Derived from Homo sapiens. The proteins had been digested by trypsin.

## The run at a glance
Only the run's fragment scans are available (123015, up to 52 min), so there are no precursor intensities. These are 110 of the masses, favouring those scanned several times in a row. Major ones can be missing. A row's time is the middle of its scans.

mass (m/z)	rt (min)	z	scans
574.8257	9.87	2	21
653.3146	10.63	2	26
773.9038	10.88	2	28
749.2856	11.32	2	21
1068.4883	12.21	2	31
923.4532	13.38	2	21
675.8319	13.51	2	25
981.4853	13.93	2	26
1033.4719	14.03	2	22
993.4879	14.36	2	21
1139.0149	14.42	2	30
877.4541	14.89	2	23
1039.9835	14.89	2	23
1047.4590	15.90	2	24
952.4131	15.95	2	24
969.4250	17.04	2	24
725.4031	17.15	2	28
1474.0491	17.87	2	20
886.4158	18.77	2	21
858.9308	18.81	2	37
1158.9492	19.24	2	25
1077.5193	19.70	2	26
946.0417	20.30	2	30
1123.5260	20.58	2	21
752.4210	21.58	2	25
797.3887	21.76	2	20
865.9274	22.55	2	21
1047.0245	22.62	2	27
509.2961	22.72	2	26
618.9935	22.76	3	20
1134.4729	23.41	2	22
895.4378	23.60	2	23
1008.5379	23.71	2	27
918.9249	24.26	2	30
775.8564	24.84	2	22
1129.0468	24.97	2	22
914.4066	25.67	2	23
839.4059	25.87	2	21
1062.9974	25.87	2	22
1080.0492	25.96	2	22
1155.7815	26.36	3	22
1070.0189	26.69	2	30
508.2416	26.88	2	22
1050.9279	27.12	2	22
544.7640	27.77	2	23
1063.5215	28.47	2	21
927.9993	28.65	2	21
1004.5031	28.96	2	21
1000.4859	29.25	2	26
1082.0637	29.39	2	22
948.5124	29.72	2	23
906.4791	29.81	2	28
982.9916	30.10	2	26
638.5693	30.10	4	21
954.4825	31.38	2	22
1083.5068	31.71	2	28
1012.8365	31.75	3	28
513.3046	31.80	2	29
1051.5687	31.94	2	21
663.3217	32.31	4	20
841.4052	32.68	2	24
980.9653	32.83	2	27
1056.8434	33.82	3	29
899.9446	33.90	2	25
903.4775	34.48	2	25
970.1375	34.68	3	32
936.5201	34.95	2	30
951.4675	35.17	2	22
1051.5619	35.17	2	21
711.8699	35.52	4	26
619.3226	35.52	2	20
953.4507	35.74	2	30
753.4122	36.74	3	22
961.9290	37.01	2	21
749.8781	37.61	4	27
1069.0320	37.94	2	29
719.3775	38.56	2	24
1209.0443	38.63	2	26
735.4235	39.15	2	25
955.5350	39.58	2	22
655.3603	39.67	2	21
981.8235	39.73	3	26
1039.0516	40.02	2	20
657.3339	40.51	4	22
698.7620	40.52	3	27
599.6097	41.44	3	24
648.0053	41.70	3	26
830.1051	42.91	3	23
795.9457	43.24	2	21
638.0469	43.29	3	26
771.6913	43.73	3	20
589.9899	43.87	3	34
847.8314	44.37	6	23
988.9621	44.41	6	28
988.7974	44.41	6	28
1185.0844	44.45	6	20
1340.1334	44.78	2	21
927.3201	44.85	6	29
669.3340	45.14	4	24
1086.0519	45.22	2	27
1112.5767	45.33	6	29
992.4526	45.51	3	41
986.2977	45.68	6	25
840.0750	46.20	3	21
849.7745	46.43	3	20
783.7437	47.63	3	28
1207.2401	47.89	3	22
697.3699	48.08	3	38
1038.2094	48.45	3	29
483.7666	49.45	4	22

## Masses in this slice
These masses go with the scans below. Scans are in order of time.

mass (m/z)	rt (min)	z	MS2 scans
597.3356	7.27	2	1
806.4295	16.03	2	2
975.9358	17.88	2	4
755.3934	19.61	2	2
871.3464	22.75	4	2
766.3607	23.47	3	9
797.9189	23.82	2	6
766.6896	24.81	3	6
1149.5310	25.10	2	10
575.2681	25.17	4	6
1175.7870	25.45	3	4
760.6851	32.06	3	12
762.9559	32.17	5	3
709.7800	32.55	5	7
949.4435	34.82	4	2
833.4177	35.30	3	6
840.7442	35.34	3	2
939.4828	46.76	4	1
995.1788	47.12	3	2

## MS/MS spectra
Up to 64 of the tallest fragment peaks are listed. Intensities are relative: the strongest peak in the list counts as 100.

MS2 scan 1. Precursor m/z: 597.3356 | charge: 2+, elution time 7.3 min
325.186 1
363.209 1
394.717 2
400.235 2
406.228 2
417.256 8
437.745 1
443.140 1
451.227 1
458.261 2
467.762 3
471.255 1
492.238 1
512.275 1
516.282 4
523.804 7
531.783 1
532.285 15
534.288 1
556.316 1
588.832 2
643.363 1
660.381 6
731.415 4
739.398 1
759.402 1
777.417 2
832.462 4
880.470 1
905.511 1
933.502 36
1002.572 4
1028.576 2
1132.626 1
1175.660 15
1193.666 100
Possible sequences:
1) FLTTAKDKNR 99%
Ion assignments: y3-NH3 400.235 | y3 417.256 | y8-H2O++ 458.261 | b5-H2O 516.282 | y9++ 523.804 | y4 532.285 | b5 534.288 | precursor-NH3++ 588.832 | y5-NH3 643.363 | y5 660.381 | y6 731.415 | b7-H2O 759.402 | b7 777.417 | y7 832.462 | b8 905.511 | y8 933.502 | y9-H2O 1028.576 | precursor 1193.666

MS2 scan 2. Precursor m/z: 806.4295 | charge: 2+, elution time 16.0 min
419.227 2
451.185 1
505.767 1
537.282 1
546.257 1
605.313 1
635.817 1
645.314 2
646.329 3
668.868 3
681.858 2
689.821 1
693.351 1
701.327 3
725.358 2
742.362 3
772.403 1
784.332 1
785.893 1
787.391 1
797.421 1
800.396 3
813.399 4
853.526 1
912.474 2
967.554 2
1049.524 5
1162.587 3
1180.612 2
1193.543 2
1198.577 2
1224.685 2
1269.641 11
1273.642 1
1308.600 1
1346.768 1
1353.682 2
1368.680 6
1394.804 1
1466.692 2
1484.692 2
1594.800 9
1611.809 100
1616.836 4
Possible sequences:
1) C[Carbamidomethyl]VQKENPLTQAVPK 90%
Ion assignments: b5 645.314 | precursor-H2O++ 797.421 | y8 853.526 | y9 967.554 | b10 1198.577 | y11 1224.685 | b11 1269.641 | b12 1368.680
Another precursor seems to contribute: YSAELHVAHWNSAK [z=2] - y4 419.227 | b6 701.327 | y6 742.362 | b7 800.396 | y7 813.399 | y9 1049.524 | b11 1308.600

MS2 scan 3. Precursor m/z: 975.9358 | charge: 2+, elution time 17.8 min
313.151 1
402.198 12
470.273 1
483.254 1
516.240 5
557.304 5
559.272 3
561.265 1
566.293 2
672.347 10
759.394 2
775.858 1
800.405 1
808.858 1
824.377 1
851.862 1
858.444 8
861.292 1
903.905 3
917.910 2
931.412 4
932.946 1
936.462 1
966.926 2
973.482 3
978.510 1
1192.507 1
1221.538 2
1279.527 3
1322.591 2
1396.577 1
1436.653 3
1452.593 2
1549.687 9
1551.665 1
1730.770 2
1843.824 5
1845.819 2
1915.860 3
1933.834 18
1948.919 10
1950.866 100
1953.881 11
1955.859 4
Possible sequences:
1) C[Carbamidomethyl]REILSVDC[Carbamidomethyl]STNNPSQA 99%
Ion assignments: int. PSQ 313.151 | y4 402.198 | y5 516.240 | b4 559.272 | b5 672.347 | b6 759.394 | b7 858.444 | b16++ 931.412 | precursor-H2O++ 966.926 | b8 973.482 | y11 1192.507 | y12 1279.527 | b13 1549.687 | b16-H2O 1843.824 | precursor 1950.866

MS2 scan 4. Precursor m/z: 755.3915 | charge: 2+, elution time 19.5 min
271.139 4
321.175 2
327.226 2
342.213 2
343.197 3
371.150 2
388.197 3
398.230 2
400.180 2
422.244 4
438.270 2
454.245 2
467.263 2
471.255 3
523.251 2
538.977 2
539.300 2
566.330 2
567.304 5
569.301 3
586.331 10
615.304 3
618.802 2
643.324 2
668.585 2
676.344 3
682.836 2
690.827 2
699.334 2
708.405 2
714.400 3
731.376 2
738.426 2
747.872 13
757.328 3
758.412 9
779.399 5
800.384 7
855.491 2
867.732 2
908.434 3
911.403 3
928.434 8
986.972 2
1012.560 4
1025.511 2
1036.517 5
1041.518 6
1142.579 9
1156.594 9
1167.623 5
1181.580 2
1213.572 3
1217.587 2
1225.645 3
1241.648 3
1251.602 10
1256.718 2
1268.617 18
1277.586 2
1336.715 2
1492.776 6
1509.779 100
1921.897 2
Possible sequences:
1) LQTMKEELDFQK 90%
Ion assignments: b3 343.197 | y3 422.244 | b6 731.376 | y6 779.399 | y7 908.434 | y8 1036.517 | b10-H2O 1217.587 | y10-NH3 1251.602 | y10 1268.617
Another precursor seems to contribute: AAQVTIQSSGTFSSK [z=2] - b3 271.139 | y3 321.175 | b5 471.255 | y9 928.434 | y10 1041.518

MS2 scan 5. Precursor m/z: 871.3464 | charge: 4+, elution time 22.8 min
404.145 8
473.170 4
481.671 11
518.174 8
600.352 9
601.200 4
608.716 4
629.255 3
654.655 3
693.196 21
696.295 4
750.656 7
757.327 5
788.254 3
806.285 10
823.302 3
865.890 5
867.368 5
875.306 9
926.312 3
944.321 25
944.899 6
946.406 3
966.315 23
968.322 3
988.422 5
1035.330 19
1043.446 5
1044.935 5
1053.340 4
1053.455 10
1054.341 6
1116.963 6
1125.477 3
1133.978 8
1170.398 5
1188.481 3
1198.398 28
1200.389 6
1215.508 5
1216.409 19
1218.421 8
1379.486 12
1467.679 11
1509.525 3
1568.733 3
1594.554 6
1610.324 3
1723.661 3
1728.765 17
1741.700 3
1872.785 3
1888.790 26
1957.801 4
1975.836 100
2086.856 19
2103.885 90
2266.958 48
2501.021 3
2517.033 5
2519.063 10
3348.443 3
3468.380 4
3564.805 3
Possible sequences:
1) C[Carbamidomethyl]QC[Carbamidomethyl]DELC[Carbamidomethyl]SYYQSC[Carbamidomethyl]C[Carbamidomethyl]TDYTAEC[Carbamidomethyl]KPQVTR 90%
Ion assignments: y5 600.352 | b5 693.196 | b6 806.285 | y15++ 944.899 | b7 966.315 | y16++ 988.422 | b8-H2O 1035.330 | y17-H2O++ 1043.446 | b8 1053.340 | y18-NH3++ 1125.477 | y18++ 1133.978 | b9-H2O 1198.398 | y19++ 1215.508 | b9 1216.409 | b10 1379.486 | y12 1467.679 | y13 1568.733 | b12 1594.554 | y14 1728.765 | y15 1888.790 | y16-H2O 1957.801 | y16 1975.836 | y17-NH3 2086.856 | y17 2103.885 | y18 2266.958 | y20 2517.033

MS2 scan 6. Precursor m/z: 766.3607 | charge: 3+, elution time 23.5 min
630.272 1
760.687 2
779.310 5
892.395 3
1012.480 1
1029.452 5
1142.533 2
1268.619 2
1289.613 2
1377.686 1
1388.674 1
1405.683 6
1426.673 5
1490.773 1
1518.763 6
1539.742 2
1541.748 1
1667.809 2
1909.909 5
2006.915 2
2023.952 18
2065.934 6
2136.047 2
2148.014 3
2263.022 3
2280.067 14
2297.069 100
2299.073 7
Possible sequences:
1) C[Carbamidomethyl]LNNQQLHFLHIGSC[Carbamidomethyl]QDGR 99%
Ion assignments: b5 630.272 | precursor-NH3+++ 760.687 | y7 779.310 | y8 892.395 | y17++ 1012.480 | y9 1029.452 | y10 1142.533 | b10 1268.619 | y11 1289.613 | a11 1377.686 | b11 1405.683 | y12 1426.673 | a12 1490.773 | b12 1518.763 | y13 1539.742 | y14 1667.809 | y16 1909.909 | y17-NH3 2006.915 | y17 2023.952 | b17 2065.934 | precursor 2297.069

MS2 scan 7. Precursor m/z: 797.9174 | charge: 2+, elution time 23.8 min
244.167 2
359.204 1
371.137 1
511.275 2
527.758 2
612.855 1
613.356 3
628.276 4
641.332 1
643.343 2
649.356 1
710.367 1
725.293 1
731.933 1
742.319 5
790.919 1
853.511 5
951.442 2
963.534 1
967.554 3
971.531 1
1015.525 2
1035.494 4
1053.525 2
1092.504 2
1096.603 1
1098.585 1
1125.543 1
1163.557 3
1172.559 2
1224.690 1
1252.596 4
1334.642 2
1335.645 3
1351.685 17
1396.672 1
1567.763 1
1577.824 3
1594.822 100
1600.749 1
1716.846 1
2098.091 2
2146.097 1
Possible sequences:
1) C[Pyro-carbamidomethyl]VQKENPLTQAVPK 40%
2) something unlisted 60%
Ion assignments: y2 244.167 | b3 371.137 | y11++ 612.855 | b5 628.276 | b6-NH3 725.293 | b6 742.319 | y8 853.511 | y9 967.554 | b9-H2O 1035.494 | y10 1096.603 | b10-H2O 1163.557 | y11 1224.690 | b11 1252.596 | b12-NH3 1334.642 | b12-NH3 iso1 1335.645 | b12 1351.685 | precursor 1594.822

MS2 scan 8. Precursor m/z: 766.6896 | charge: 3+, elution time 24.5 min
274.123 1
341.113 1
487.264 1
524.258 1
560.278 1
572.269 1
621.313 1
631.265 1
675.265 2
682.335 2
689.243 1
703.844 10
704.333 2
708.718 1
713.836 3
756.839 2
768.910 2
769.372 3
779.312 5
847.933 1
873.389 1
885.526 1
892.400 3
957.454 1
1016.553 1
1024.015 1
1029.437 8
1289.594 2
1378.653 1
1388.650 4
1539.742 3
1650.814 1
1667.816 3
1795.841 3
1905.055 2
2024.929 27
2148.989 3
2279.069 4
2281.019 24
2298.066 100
Against scan 6, this peptide measures about 0.99 Da heavier. The peaks in common include scan 6's y7, y8, y9, y11, y13 and y14. Moved by the same mass: that scan's y17 to 2024.929.
Possible sequences:
1) C[Carbamidomethyl]LN[Deamidated]NQQLHFLHIGSC[Carbamidomethyl]QDGR 50%
2) C[Carbamidomethyl]LNN[Deamidated]QQLHFLHIGSC[Carbamidomethyl]QDGR 30%
3) C[Carbamidomethyl]LNNQ[Deamidated]QLHFLHIGSC[Carbamidomethyl]QDGR 10%
Localization is not certain.
Ion assignments (best match): b2 274.123 | b11++ 703.844 | y12++ 713.836 | y7 779.312 | y8 892.400 | y9 1029.437 | y11 1289.594 | b11-H2O 1388.650 | y13 1539.742 | y14 1667.816 | y15 1795.841 | y17 2024.929

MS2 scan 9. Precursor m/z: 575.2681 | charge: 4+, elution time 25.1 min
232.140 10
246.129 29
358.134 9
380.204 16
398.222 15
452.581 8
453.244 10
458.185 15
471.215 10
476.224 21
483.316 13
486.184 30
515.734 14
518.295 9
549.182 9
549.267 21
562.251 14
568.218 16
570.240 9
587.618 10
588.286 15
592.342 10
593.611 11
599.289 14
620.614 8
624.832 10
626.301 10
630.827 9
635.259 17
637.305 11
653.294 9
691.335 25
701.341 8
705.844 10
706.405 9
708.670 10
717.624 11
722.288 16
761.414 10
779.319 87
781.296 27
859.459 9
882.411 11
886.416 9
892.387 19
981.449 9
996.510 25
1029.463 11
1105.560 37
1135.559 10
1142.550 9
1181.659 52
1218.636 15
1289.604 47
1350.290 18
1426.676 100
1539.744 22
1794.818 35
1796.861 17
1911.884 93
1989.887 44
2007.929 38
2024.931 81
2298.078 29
Possible sequences:
1) C[Carbamidomethyl]LN[Deamidated]NQQLHFLHIGSC[Carbamidomethyl]QDGR 35%
2) C[Carbamidomethyl]LNN[Deamidated]QQLHFLHIGSC[Carbamidomethyl]QDGR 35%
3) C[Carbamidomethyl]LNNQ[Deamidated]QLHFLHIGSC[Carbamidomethyl]QDGR 15%
4) C[Carbamidomethyl]LNNQQ[Deamidated]LHFLHIGSC[Carbamidomethyl]QDGR 10%
Localization is not certain.
Ion assignments (best match): y2 232.140 | a2 246.129 | int. N[Deamidated]NQ 358.134 | y12+++ 476.224 | b9-NH3++ 570.240 | y15+++ 599.289 | b10-H2O++ 626.301 | y5 635.259 | y16+++ 637.305 | y6 722.288 | y7 779.319 | y8 892.387 | y9 1029.463 | y10 1142.550 | y11 1289.604 | y12 1426.676 | y13 1539.744 | y17-NH3 2007.929 | y17 2024.931

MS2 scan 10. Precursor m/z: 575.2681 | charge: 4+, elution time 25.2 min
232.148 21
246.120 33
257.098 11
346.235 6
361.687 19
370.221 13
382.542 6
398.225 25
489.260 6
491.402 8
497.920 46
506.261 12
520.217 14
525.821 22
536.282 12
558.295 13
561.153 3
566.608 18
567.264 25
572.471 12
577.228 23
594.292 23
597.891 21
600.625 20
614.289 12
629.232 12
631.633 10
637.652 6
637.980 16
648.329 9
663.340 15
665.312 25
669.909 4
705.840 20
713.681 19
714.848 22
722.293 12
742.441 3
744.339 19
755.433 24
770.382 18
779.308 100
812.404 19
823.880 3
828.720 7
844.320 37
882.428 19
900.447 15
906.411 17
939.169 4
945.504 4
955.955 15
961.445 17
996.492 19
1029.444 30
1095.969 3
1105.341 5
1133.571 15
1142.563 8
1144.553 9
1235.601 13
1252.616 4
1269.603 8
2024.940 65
Possible sequences:
1) C[Carbamidomethyl]LNN[Deamidated]QQLHFLHIGSC[Carbamidomethyl]QDGR 40%
2) C[Carbamidomethyl]LNNQ[Deamidated]QLHFLHIGSC[Carbamidomethyl]QDGR 10%
3) C[Carbamidomethyl]LN[Deamidated]NQQLHFLHIGSC[Carbamidomethyl]QDGR 10%
4) C[Carbamidomethyl]LNNQQ[Deamidated]LHFLHIGSC[Carbamidomethyl]QDGR 10%
5) something unlisted 30%
Localization is not certain.
Ion assignments (best match): y6 722.293 | y13++ 770.382 | y7 779.308 | b14-NH3++ 823.880 | y16++ 955.955 | y9 1029.444 | b10 1269.603 | y17 2024.940

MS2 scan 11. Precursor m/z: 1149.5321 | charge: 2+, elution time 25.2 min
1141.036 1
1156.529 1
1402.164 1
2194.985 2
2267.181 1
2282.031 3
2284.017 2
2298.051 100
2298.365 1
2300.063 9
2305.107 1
Possible sequences: no confident match

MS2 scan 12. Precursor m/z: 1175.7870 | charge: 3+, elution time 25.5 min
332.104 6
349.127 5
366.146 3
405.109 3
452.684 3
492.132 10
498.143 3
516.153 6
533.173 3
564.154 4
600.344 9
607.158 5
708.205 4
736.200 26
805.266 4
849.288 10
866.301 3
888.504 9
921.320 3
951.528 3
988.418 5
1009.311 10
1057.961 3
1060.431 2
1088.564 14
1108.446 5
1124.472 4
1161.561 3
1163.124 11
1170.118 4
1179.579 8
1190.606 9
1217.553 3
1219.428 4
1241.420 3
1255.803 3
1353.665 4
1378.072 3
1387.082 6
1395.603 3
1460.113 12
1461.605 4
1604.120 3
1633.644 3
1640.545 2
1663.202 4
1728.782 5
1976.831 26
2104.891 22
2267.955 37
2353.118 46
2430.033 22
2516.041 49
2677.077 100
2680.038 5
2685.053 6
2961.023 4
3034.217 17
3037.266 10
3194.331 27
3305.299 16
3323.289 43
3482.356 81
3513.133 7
Possible sequences:
1) [Carbamyl]-C[Carbamidomethyl]QC[Carbamidomethyl]DELC[Carbamidomethyl]SYYQSC[Carbamidomethyl]C[Carbamidomethyl]TDYTAEC[Carbamidomethyl]KPQVTR 35%
2) something unlisted 65%
Ion assignments: b2 332.104 | int. C[Carbamidomethyl]DE 405.109 | b3 492.132 | y5 600.344 | b4 607.158 | a5 708.205 | b5 736.200 | b6 849.288 | y16++ 988.418 | b7 1009.311 | y9 1088.564 | precursor-NH3+++ 1170.118 | b9-H2O 1241.420 | y22-NH3++ 1387.082 | y22++ 1395.603 | y23++ 1460.113 | y14 1728.782 | y19 2430.033 | y21 2677.077 | y24 3034.217 | y26-NH3 3305.299

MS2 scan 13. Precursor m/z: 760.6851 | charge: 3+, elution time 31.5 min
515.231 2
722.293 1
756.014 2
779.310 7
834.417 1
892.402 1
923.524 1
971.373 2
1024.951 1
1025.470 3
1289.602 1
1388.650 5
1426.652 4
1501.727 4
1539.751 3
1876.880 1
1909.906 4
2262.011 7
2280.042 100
Possible sequences:
1) C[Carbamidomethyl]LN[Ammonia-loss]NQQLHFLHIGSC[Carbamidomethyl]QDGR 45%
2) C[Carbamidomethyl]LNN[Ammonia-loss]QQLHFLHIGSC[Carbamidomethyl]QDGR 20%
3) C[Carbamidomethyl]LNNQ[Ammonia-loss]QLHFLHIGSC[Carbamidomethyl]QDGR 10%
4) something unlisted 25%
Localization is not certain.
Ion assignments (best match): y9++ 515.231 | y6 722.293 | y7 779.310 | y14++ 834.417 | y8 892.402 | b17++ 1024.951 | y11 1289.602 | b11 1388.650 | y12 1426.652 | b12 1501.727 | y13 1539.751 | y16 1909.906 | precursor 2280.042

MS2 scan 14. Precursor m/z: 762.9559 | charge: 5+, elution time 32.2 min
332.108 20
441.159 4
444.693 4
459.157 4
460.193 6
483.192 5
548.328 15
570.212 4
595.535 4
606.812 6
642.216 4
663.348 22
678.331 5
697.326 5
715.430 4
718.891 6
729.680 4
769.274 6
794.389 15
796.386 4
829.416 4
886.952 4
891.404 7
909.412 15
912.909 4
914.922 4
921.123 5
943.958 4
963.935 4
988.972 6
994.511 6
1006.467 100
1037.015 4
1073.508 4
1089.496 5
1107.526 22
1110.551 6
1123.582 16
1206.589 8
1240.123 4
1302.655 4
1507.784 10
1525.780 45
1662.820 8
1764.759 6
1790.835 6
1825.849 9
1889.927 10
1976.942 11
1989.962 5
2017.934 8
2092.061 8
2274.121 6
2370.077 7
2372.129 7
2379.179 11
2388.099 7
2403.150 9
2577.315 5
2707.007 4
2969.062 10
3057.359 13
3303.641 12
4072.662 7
Possible sequences:
1) SEDAGGAEGETPHMLLRPHVFM[Oxidation]PEVTPDMDYLPR 80%
2) SEDAGGAEGETPHM[Oxidation]LLRPHVFMPEVTPDMDYLPR 10%
Localization is not certain.
Ion assignments (best match): b3 332.108 | int. PDMD 459.157 | y4 548.328 | b7-H2O 570.212 | y5 663.348 | y6 794.389 | y7-H2O 891.404 | y7 909.412 | y8 1006.467 | y9-H2O 1089.496 | y9 1107.526 | y10 1206.589 | y15 1825.849

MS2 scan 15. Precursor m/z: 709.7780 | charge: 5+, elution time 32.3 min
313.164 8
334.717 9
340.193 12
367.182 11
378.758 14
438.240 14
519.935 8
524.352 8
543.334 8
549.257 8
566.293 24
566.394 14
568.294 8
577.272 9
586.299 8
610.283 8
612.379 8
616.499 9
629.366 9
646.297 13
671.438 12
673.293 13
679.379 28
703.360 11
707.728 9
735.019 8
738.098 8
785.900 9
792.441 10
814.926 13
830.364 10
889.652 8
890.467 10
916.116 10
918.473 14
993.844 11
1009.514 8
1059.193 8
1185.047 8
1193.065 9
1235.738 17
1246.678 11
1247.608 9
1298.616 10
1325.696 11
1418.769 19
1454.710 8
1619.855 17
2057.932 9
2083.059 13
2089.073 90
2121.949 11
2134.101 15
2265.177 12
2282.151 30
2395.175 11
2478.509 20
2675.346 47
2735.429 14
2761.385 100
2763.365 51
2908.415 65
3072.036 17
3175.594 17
Possible sequences:
1) LKKPVAFSDYIH[Carbamidomethyl]PVC[Carbamidomethyl]LPDRETAASLLQAGYK 20%
2) LKKPVAFSD[Carbamidomethyl]YIHPVC[Carbamidomethyl]LPDRETAASLLQAGYK 5%
3) [Carbamidomethyl]-LKKPVAFSDYIHPVC[Carbamidomethyl]LPDRETAASLLQAGYK 5%
4) something unlisted 70%
Localization is not certain.
Ion assignments (best match): y6++ 340.193 | y4 438.240 | y5-NH3 549.257 | y5 566.293 | b5 566.394 | y6 679.379 | b24+++ 918.473 | b26+++ 993.844 | y28+++ 1059.193 | y25++ 1454.710 | y15 1619.855 | y19 2089.073 | y20-H2O 2265.177 | b24-H2O 2735.429 | y24 2761.385 | y25 2908.415 | y28 3175.594

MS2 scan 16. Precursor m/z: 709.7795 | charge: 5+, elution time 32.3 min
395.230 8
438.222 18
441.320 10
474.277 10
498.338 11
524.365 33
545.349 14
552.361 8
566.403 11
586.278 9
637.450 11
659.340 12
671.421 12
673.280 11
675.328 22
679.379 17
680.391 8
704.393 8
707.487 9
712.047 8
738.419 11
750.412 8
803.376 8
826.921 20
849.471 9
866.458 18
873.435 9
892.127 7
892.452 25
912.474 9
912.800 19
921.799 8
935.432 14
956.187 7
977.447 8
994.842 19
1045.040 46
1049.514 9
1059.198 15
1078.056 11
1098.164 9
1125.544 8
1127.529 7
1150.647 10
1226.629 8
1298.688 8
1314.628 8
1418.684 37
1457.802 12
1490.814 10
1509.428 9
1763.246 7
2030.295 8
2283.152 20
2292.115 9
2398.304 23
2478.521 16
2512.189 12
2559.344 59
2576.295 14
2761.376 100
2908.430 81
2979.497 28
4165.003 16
Possible sequences:
1) LKKPVAFSDYIH[Carbamidomethyl]PVC[Carbamidomethyl]LPDRETAASLLQAGYK 30%
2) LKKPVAFSD[Carbamidomethyl]YIHPVC[Carbamidomethyl]LPDRETAASLLQAGYK 5%
3) something unlisted 65%
Localization is not certain.
Ion assignments (best match): b5 566.403 | b6 637.450 | y6 679.379 | y13++ 704.393 | y23+++ 892.127 | b25+++ 956.187 | y19++ 1045.040 | y28+++ 1059.198 | y20 2283.152 | y22 2559.344 | y24 2761.376 | y25 2908.430 | y26 2979.497

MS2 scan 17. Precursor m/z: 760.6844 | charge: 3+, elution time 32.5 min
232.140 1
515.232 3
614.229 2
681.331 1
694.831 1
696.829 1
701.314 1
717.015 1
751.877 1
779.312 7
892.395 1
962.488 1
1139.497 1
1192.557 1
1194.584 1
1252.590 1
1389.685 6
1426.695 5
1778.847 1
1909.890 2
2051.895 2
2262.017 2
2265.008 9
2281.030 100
Possible sequences:
1) C[Carbamidomethyl]LN[Ammonia-loss]NQQLHFLHIGSC[Carbamidomethyl]QDGR 10%
2) C[Carbamidomethyl]LNN[Ammonia-loss]QQLHFLHIGSC[Carbamidomethyl]QDGR 10%
3) C[Carbamidomethyl]LNNQQ[Ammonia-loss]LHFLHIGSC[Carbamidomethyl]QDGR 10%
4) C[Carbamidomethyl]LNNQ[Ammonia-loss]QLHFLHIGSC[Carbamidomethyl]QDGR 10%
5) something unlisted 60%
Localization is not certain.
Ion assignments (best match): y2 232.140 | y9++ 515.232 | b11++ 694.831 | y7 779.312 | y8 892.395 | y15-NH3 1778.847 | y16 1909.890

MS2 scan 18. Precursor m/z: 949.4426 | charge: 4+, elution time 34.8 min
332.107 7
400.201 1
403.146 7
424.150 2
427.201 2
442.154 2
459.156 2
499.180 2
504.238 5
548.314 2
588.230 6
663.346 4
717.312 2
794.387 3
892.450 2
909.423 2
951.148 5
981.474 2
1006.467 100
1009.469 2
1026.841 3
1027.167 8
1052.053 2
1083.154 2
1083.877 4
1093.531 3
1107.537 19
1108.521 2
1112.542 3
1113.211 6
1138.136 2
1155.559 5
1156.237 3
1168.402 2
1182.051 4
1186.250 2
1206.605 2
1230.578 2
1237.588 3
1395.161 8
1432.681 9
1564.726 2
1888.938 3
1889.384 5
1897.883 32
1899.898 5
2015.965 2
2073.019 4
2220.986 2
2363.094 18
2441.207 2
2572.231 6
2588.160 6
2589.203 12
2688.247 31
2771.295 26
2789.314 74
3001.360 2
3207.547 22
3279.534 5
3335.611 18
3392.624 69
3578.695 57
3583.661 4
Possible sequences:
1) SEDAGGAEGETPHMLLRPHVFMPEVTPDMDYLPR 90%
Ion assignments: b3 332.107 | b4 403.146 | b5-H2O 442.154 | int. PDMD 459.156 | b6-H2O 499.180 | y4 548.314 | b7 588.230 | y5 663.346 | y6 794.387 | y7 909.423 | y8 1006.467 | y26+++ 1026.841 | y26+++ iso1 1027.167 | b30+++ 1083.154 | y28+++ 1093.531 | b21-H2O++ 1107.537 | y29+++ 1112.542 | b22++ 1182.051 | b23++ 1230.578 | b26++ 1395.161 | y12 1432.681 | precursor++ 1897.883 | b22 2363.094 | b24 2589.203 | b25 2688.247 | b26-H2O 2771.295 | b26 2789.314 | b28 3001.360 | y27 3207.547 | y29 3335.611 | y30 3392.624 | y32 3578.695

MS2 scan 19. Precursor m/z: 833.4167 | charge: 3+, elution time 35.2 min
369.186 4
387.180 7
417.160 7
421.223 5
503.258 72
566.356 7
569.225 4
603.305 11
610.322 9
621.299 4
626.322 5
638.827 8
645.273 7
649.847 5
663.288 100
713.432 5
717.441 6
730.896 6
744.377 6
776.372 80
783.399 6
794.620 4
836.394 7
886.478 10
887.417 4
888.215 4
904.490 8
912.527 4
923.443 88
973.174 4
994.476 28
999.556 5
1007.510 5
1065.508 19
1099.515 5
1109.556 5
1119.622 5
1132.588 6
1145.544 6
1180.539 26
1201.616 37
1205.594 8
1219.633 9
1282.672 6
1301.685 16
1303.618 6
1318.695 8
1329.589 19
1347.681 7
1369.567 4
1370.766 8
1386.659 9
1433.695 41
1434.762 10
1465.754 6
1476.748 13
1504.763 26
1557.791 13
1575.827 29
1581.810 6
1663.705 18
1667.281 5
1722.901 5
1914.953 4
Possible sequences:
1) EVGTPHGIILDSVDAAFIC[Carbamidomethyl]PGSSR 99%
Ion assignments: int. DSVD 417.160 | y5 503.258 | b12++ 610.322 | b6 621.299 | y6-H2O 645.273 | y6 663.288 | y7 776.372 | b9-H2O 886.478 | b9 904.490 | y8 923.443 | y9 994.476 | b10-H2O 999.556 | y10 1065.508 | b11 1132.588 | y11 1180.539 | b12-H2O 1201.616 | b12 1219.633 | b13 1318.695 | b15 1504.763 | b16-H2O 1557.791

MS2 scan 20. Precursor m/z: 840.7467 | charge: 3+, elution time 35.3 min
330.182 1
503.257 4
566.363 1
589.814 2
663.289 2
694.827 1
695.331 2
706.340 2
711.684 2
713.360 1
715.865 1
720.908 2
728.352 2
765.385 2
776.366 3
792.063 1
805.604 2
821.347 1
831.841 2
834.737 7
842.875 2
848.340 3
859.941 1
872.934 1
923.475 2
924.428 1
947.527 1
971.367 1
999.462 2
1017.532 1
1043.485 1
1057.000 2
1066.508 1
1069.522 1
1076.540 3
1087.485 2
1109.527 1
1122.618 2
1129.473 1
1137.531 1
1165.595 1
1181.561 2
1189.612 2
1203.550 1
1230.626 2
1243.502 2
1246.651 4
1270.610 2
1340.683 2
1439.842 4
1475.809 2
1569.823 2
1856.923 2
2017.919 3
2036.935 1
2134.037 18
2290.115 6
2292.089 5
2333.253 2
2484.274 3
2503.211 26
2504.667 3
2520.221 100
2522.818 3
Possible sequences:
1) EVGTPHGIILDSVDAAFIC[Carbamidomethyl]PGSSR and a sodium ion in place of a proton (+21.982 Da), position not fixed by the fragments 40%
2) something unlisted 60%
Ion assignments: y5 503.257 | y6 663.289 | y13++ 694.827 | b14++ 728.352 | y7 776.366 | precursor-H2O+++ 834.737 | b17++ 872.934 | y21-NH3++ 1109.527 | y22-H2O++ 1137.531 | y20 2134.037 | y22 2292.089 | precursor 2520.221

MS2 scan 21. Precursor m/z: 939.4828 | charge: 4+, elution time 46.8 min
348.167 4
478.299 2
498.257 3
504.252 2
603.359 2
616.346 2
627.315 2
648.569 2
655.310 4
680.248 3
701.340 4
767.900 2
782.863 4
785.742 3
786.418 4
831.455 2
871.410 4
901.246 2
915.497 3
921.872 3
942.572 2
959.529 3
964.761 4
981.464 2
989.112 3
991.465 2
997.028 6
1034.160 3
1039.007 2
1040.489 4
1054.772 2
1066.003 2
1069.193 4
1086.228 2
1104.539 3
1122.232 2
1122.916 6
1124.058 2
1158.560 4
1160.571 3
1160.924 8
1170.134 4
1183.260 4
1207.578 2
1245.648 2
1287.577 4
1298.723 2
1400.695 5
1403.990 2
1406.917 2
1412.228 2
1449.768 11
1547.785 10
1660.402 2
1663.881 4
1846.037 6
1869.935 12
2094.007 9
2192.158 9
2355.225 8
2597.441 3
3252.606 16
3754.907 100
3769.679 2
Possible sequences:
1) [Carbamidomethyl]-FKDLGEENFKALVLIAFAQYLQQC[Carbamidomethyl]PFEDHVK 15%
2) FK[Carbamidomethyl]DLGEENFKALVLIAFAQYLQQC[Carbamidomethyl]PFEDHVK 5%
3) FKDLGEENFK[Carbamidomethyl]ALVLIAFAQYLQQC[Carbamidomethyl]PFEDHVK 5%
4) something unlisted 75%
Localization is not certain.
Ion assignments (best match): y5 627.315 | b20+++ 785.742 | b14++ 831.455 | b17++ 997.028 | y17-NH3++ 1039.007 | y21++ 1245.648 | y10 1287.577 | b16 1846.037 | y17 2094.007 | b19 2192.158 | b20 2355.225 | precursor 3754.907

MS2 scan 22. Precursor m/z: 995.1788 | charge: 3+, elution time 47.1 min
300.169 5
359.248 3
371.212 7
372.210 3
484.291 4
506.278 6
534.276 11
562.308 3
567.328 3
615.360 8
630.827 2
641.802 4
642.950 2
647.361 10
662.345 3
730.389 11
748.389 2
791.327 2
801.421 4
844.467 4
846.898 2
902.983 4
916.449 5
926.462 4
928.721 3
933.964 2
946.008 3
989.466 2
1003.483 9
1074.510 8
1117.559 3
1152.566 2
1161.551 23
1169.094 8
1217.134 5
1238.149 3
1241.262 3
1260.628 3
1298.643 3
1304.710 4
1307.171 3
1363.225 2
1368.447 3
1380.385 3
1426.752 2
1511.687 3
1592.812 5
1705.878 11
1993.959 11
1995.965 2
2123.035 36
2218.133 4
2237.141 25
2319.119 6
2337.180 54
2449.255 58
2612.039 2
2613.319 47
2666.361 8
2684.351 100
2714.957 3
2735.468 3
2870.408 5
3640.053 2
Possible sequences:
1) LWAYLTIQQLLEQTVSASDADQQALR plus a sodium ion in place of a proton (+21.982 Da), site not determined 90%
Ion assignments: b2 300.169 | b3 371.212 | a4 506.278 | b4 534.276 | y5 615.360 | b5 647.361 | y6 730.389 | b6 748.389 | y7 801.421 | y8 916.449 | y17++ 933.964 | y18-NH3++ 989.466 | y9 1003.483 | y10 1074.510 | y11 1161.551 | y21++ 1169.094 | y22-NH3++ 1217.134 | y12 1260.628 | y23-NH3++ 1298.643 | y23++ 1307.171 | b14-H2O 1705.878 | y19 2123.035 | y20-H2O 2218.133 | b20-NH3 2237.141 | y21-H2O 2319.119 | y21 2337.180 | y23 2613.319 | y24-H2O 2666.361 | y24 2684.351 | y25 2870.408

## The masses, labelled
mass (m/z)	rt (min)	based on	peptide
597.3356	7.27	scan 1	FLTTAKDKNR
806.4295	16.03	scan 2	C[Carbamidomethyl]VQKENPLTQAVPK
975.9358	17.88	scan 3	C[Carbamidomethyl]REILSVDC[Carbamidomethyl]STNNPSQA
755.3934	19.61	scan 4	LQTMKEELDFQK
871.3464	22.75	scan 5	C[Carbamidomethyl]QC[Carbamidomethyl]DELC[Carbamidomethyl]SYYQSC[Carbamidomethyl]C[Carbamidomethyl]TDYTAEC[Carbamidomethyl]KPQVTR
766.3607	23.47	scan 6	C[Carbamidomethyl]LNNQQLHFLHIGSC[Carbamidomethyl]QDGR
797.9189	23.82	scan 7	C[Pyro-carbamidomethyl]VQKENPLTQAVPK (only a guess)
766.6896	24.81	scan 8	C[Carbamidomethyl]LN[Deamidated]NQQLHFLHIGSC[Carbamidomethyl]QDGR (site uncertain)
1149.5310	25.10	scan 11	unknown
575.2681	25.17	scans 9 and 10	C[Carbamidomethyl]LNN[Deamidated]QQLHFLHIGSC[Carbamidomethyl]QDGR (only a guess)
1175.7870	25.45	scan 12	[Carbamyl]-C[Carbamidomethyl]QC[Carbamidomethyl]DELC[Carbamidomethyl]SYYQSC[Carbamidomethyl]C[Carbamidomethyl]TDYTAEC[Carbamidomethyl]KPQVTR (only a guess)
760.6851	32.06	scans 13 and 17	C[Carbamidomethyl]LN[Ammonia-loss]NQQLHFLHIGSC[Carbamidomethyl]QDGR (only a guess)
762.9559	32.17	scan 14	SEDAGGAEGETPHMLLRPHVFM[Oxidation]PEVTPDMDYLPR (site uncertain)
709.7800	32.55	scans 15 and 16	LKKPVAFSDYIH[Carbamidomethyl]PVC[Carbamidomethyl]LPDRETAASLLQAGYK (only a guess)
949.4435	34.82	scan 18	SEDAGGAEGETPHMLLRPHVFMPEVTPDMDYLPR
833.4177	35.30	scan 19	EVGTPHGIILDSVDAAFIC[Carbamidomethyl]PGSSR
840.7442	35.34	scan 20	EVGTPHGIILDSVDAAFIC[Carbamidomethyl]PGSSR plus a sodium ion in place of a proton (+21.982 Da), site not determined (only a guess)
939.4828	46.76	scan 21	[Carbamidomethyl]-FKDLGEENFKALVLIAFAQYLQQC[Carbamidomethyl]PFEDHVK (only a guess)
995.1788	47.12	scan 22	LWAYLTIQQLLEQTVSASDADQQALR plus a sodium ion in place of a proton (+21.982 Da), site not determined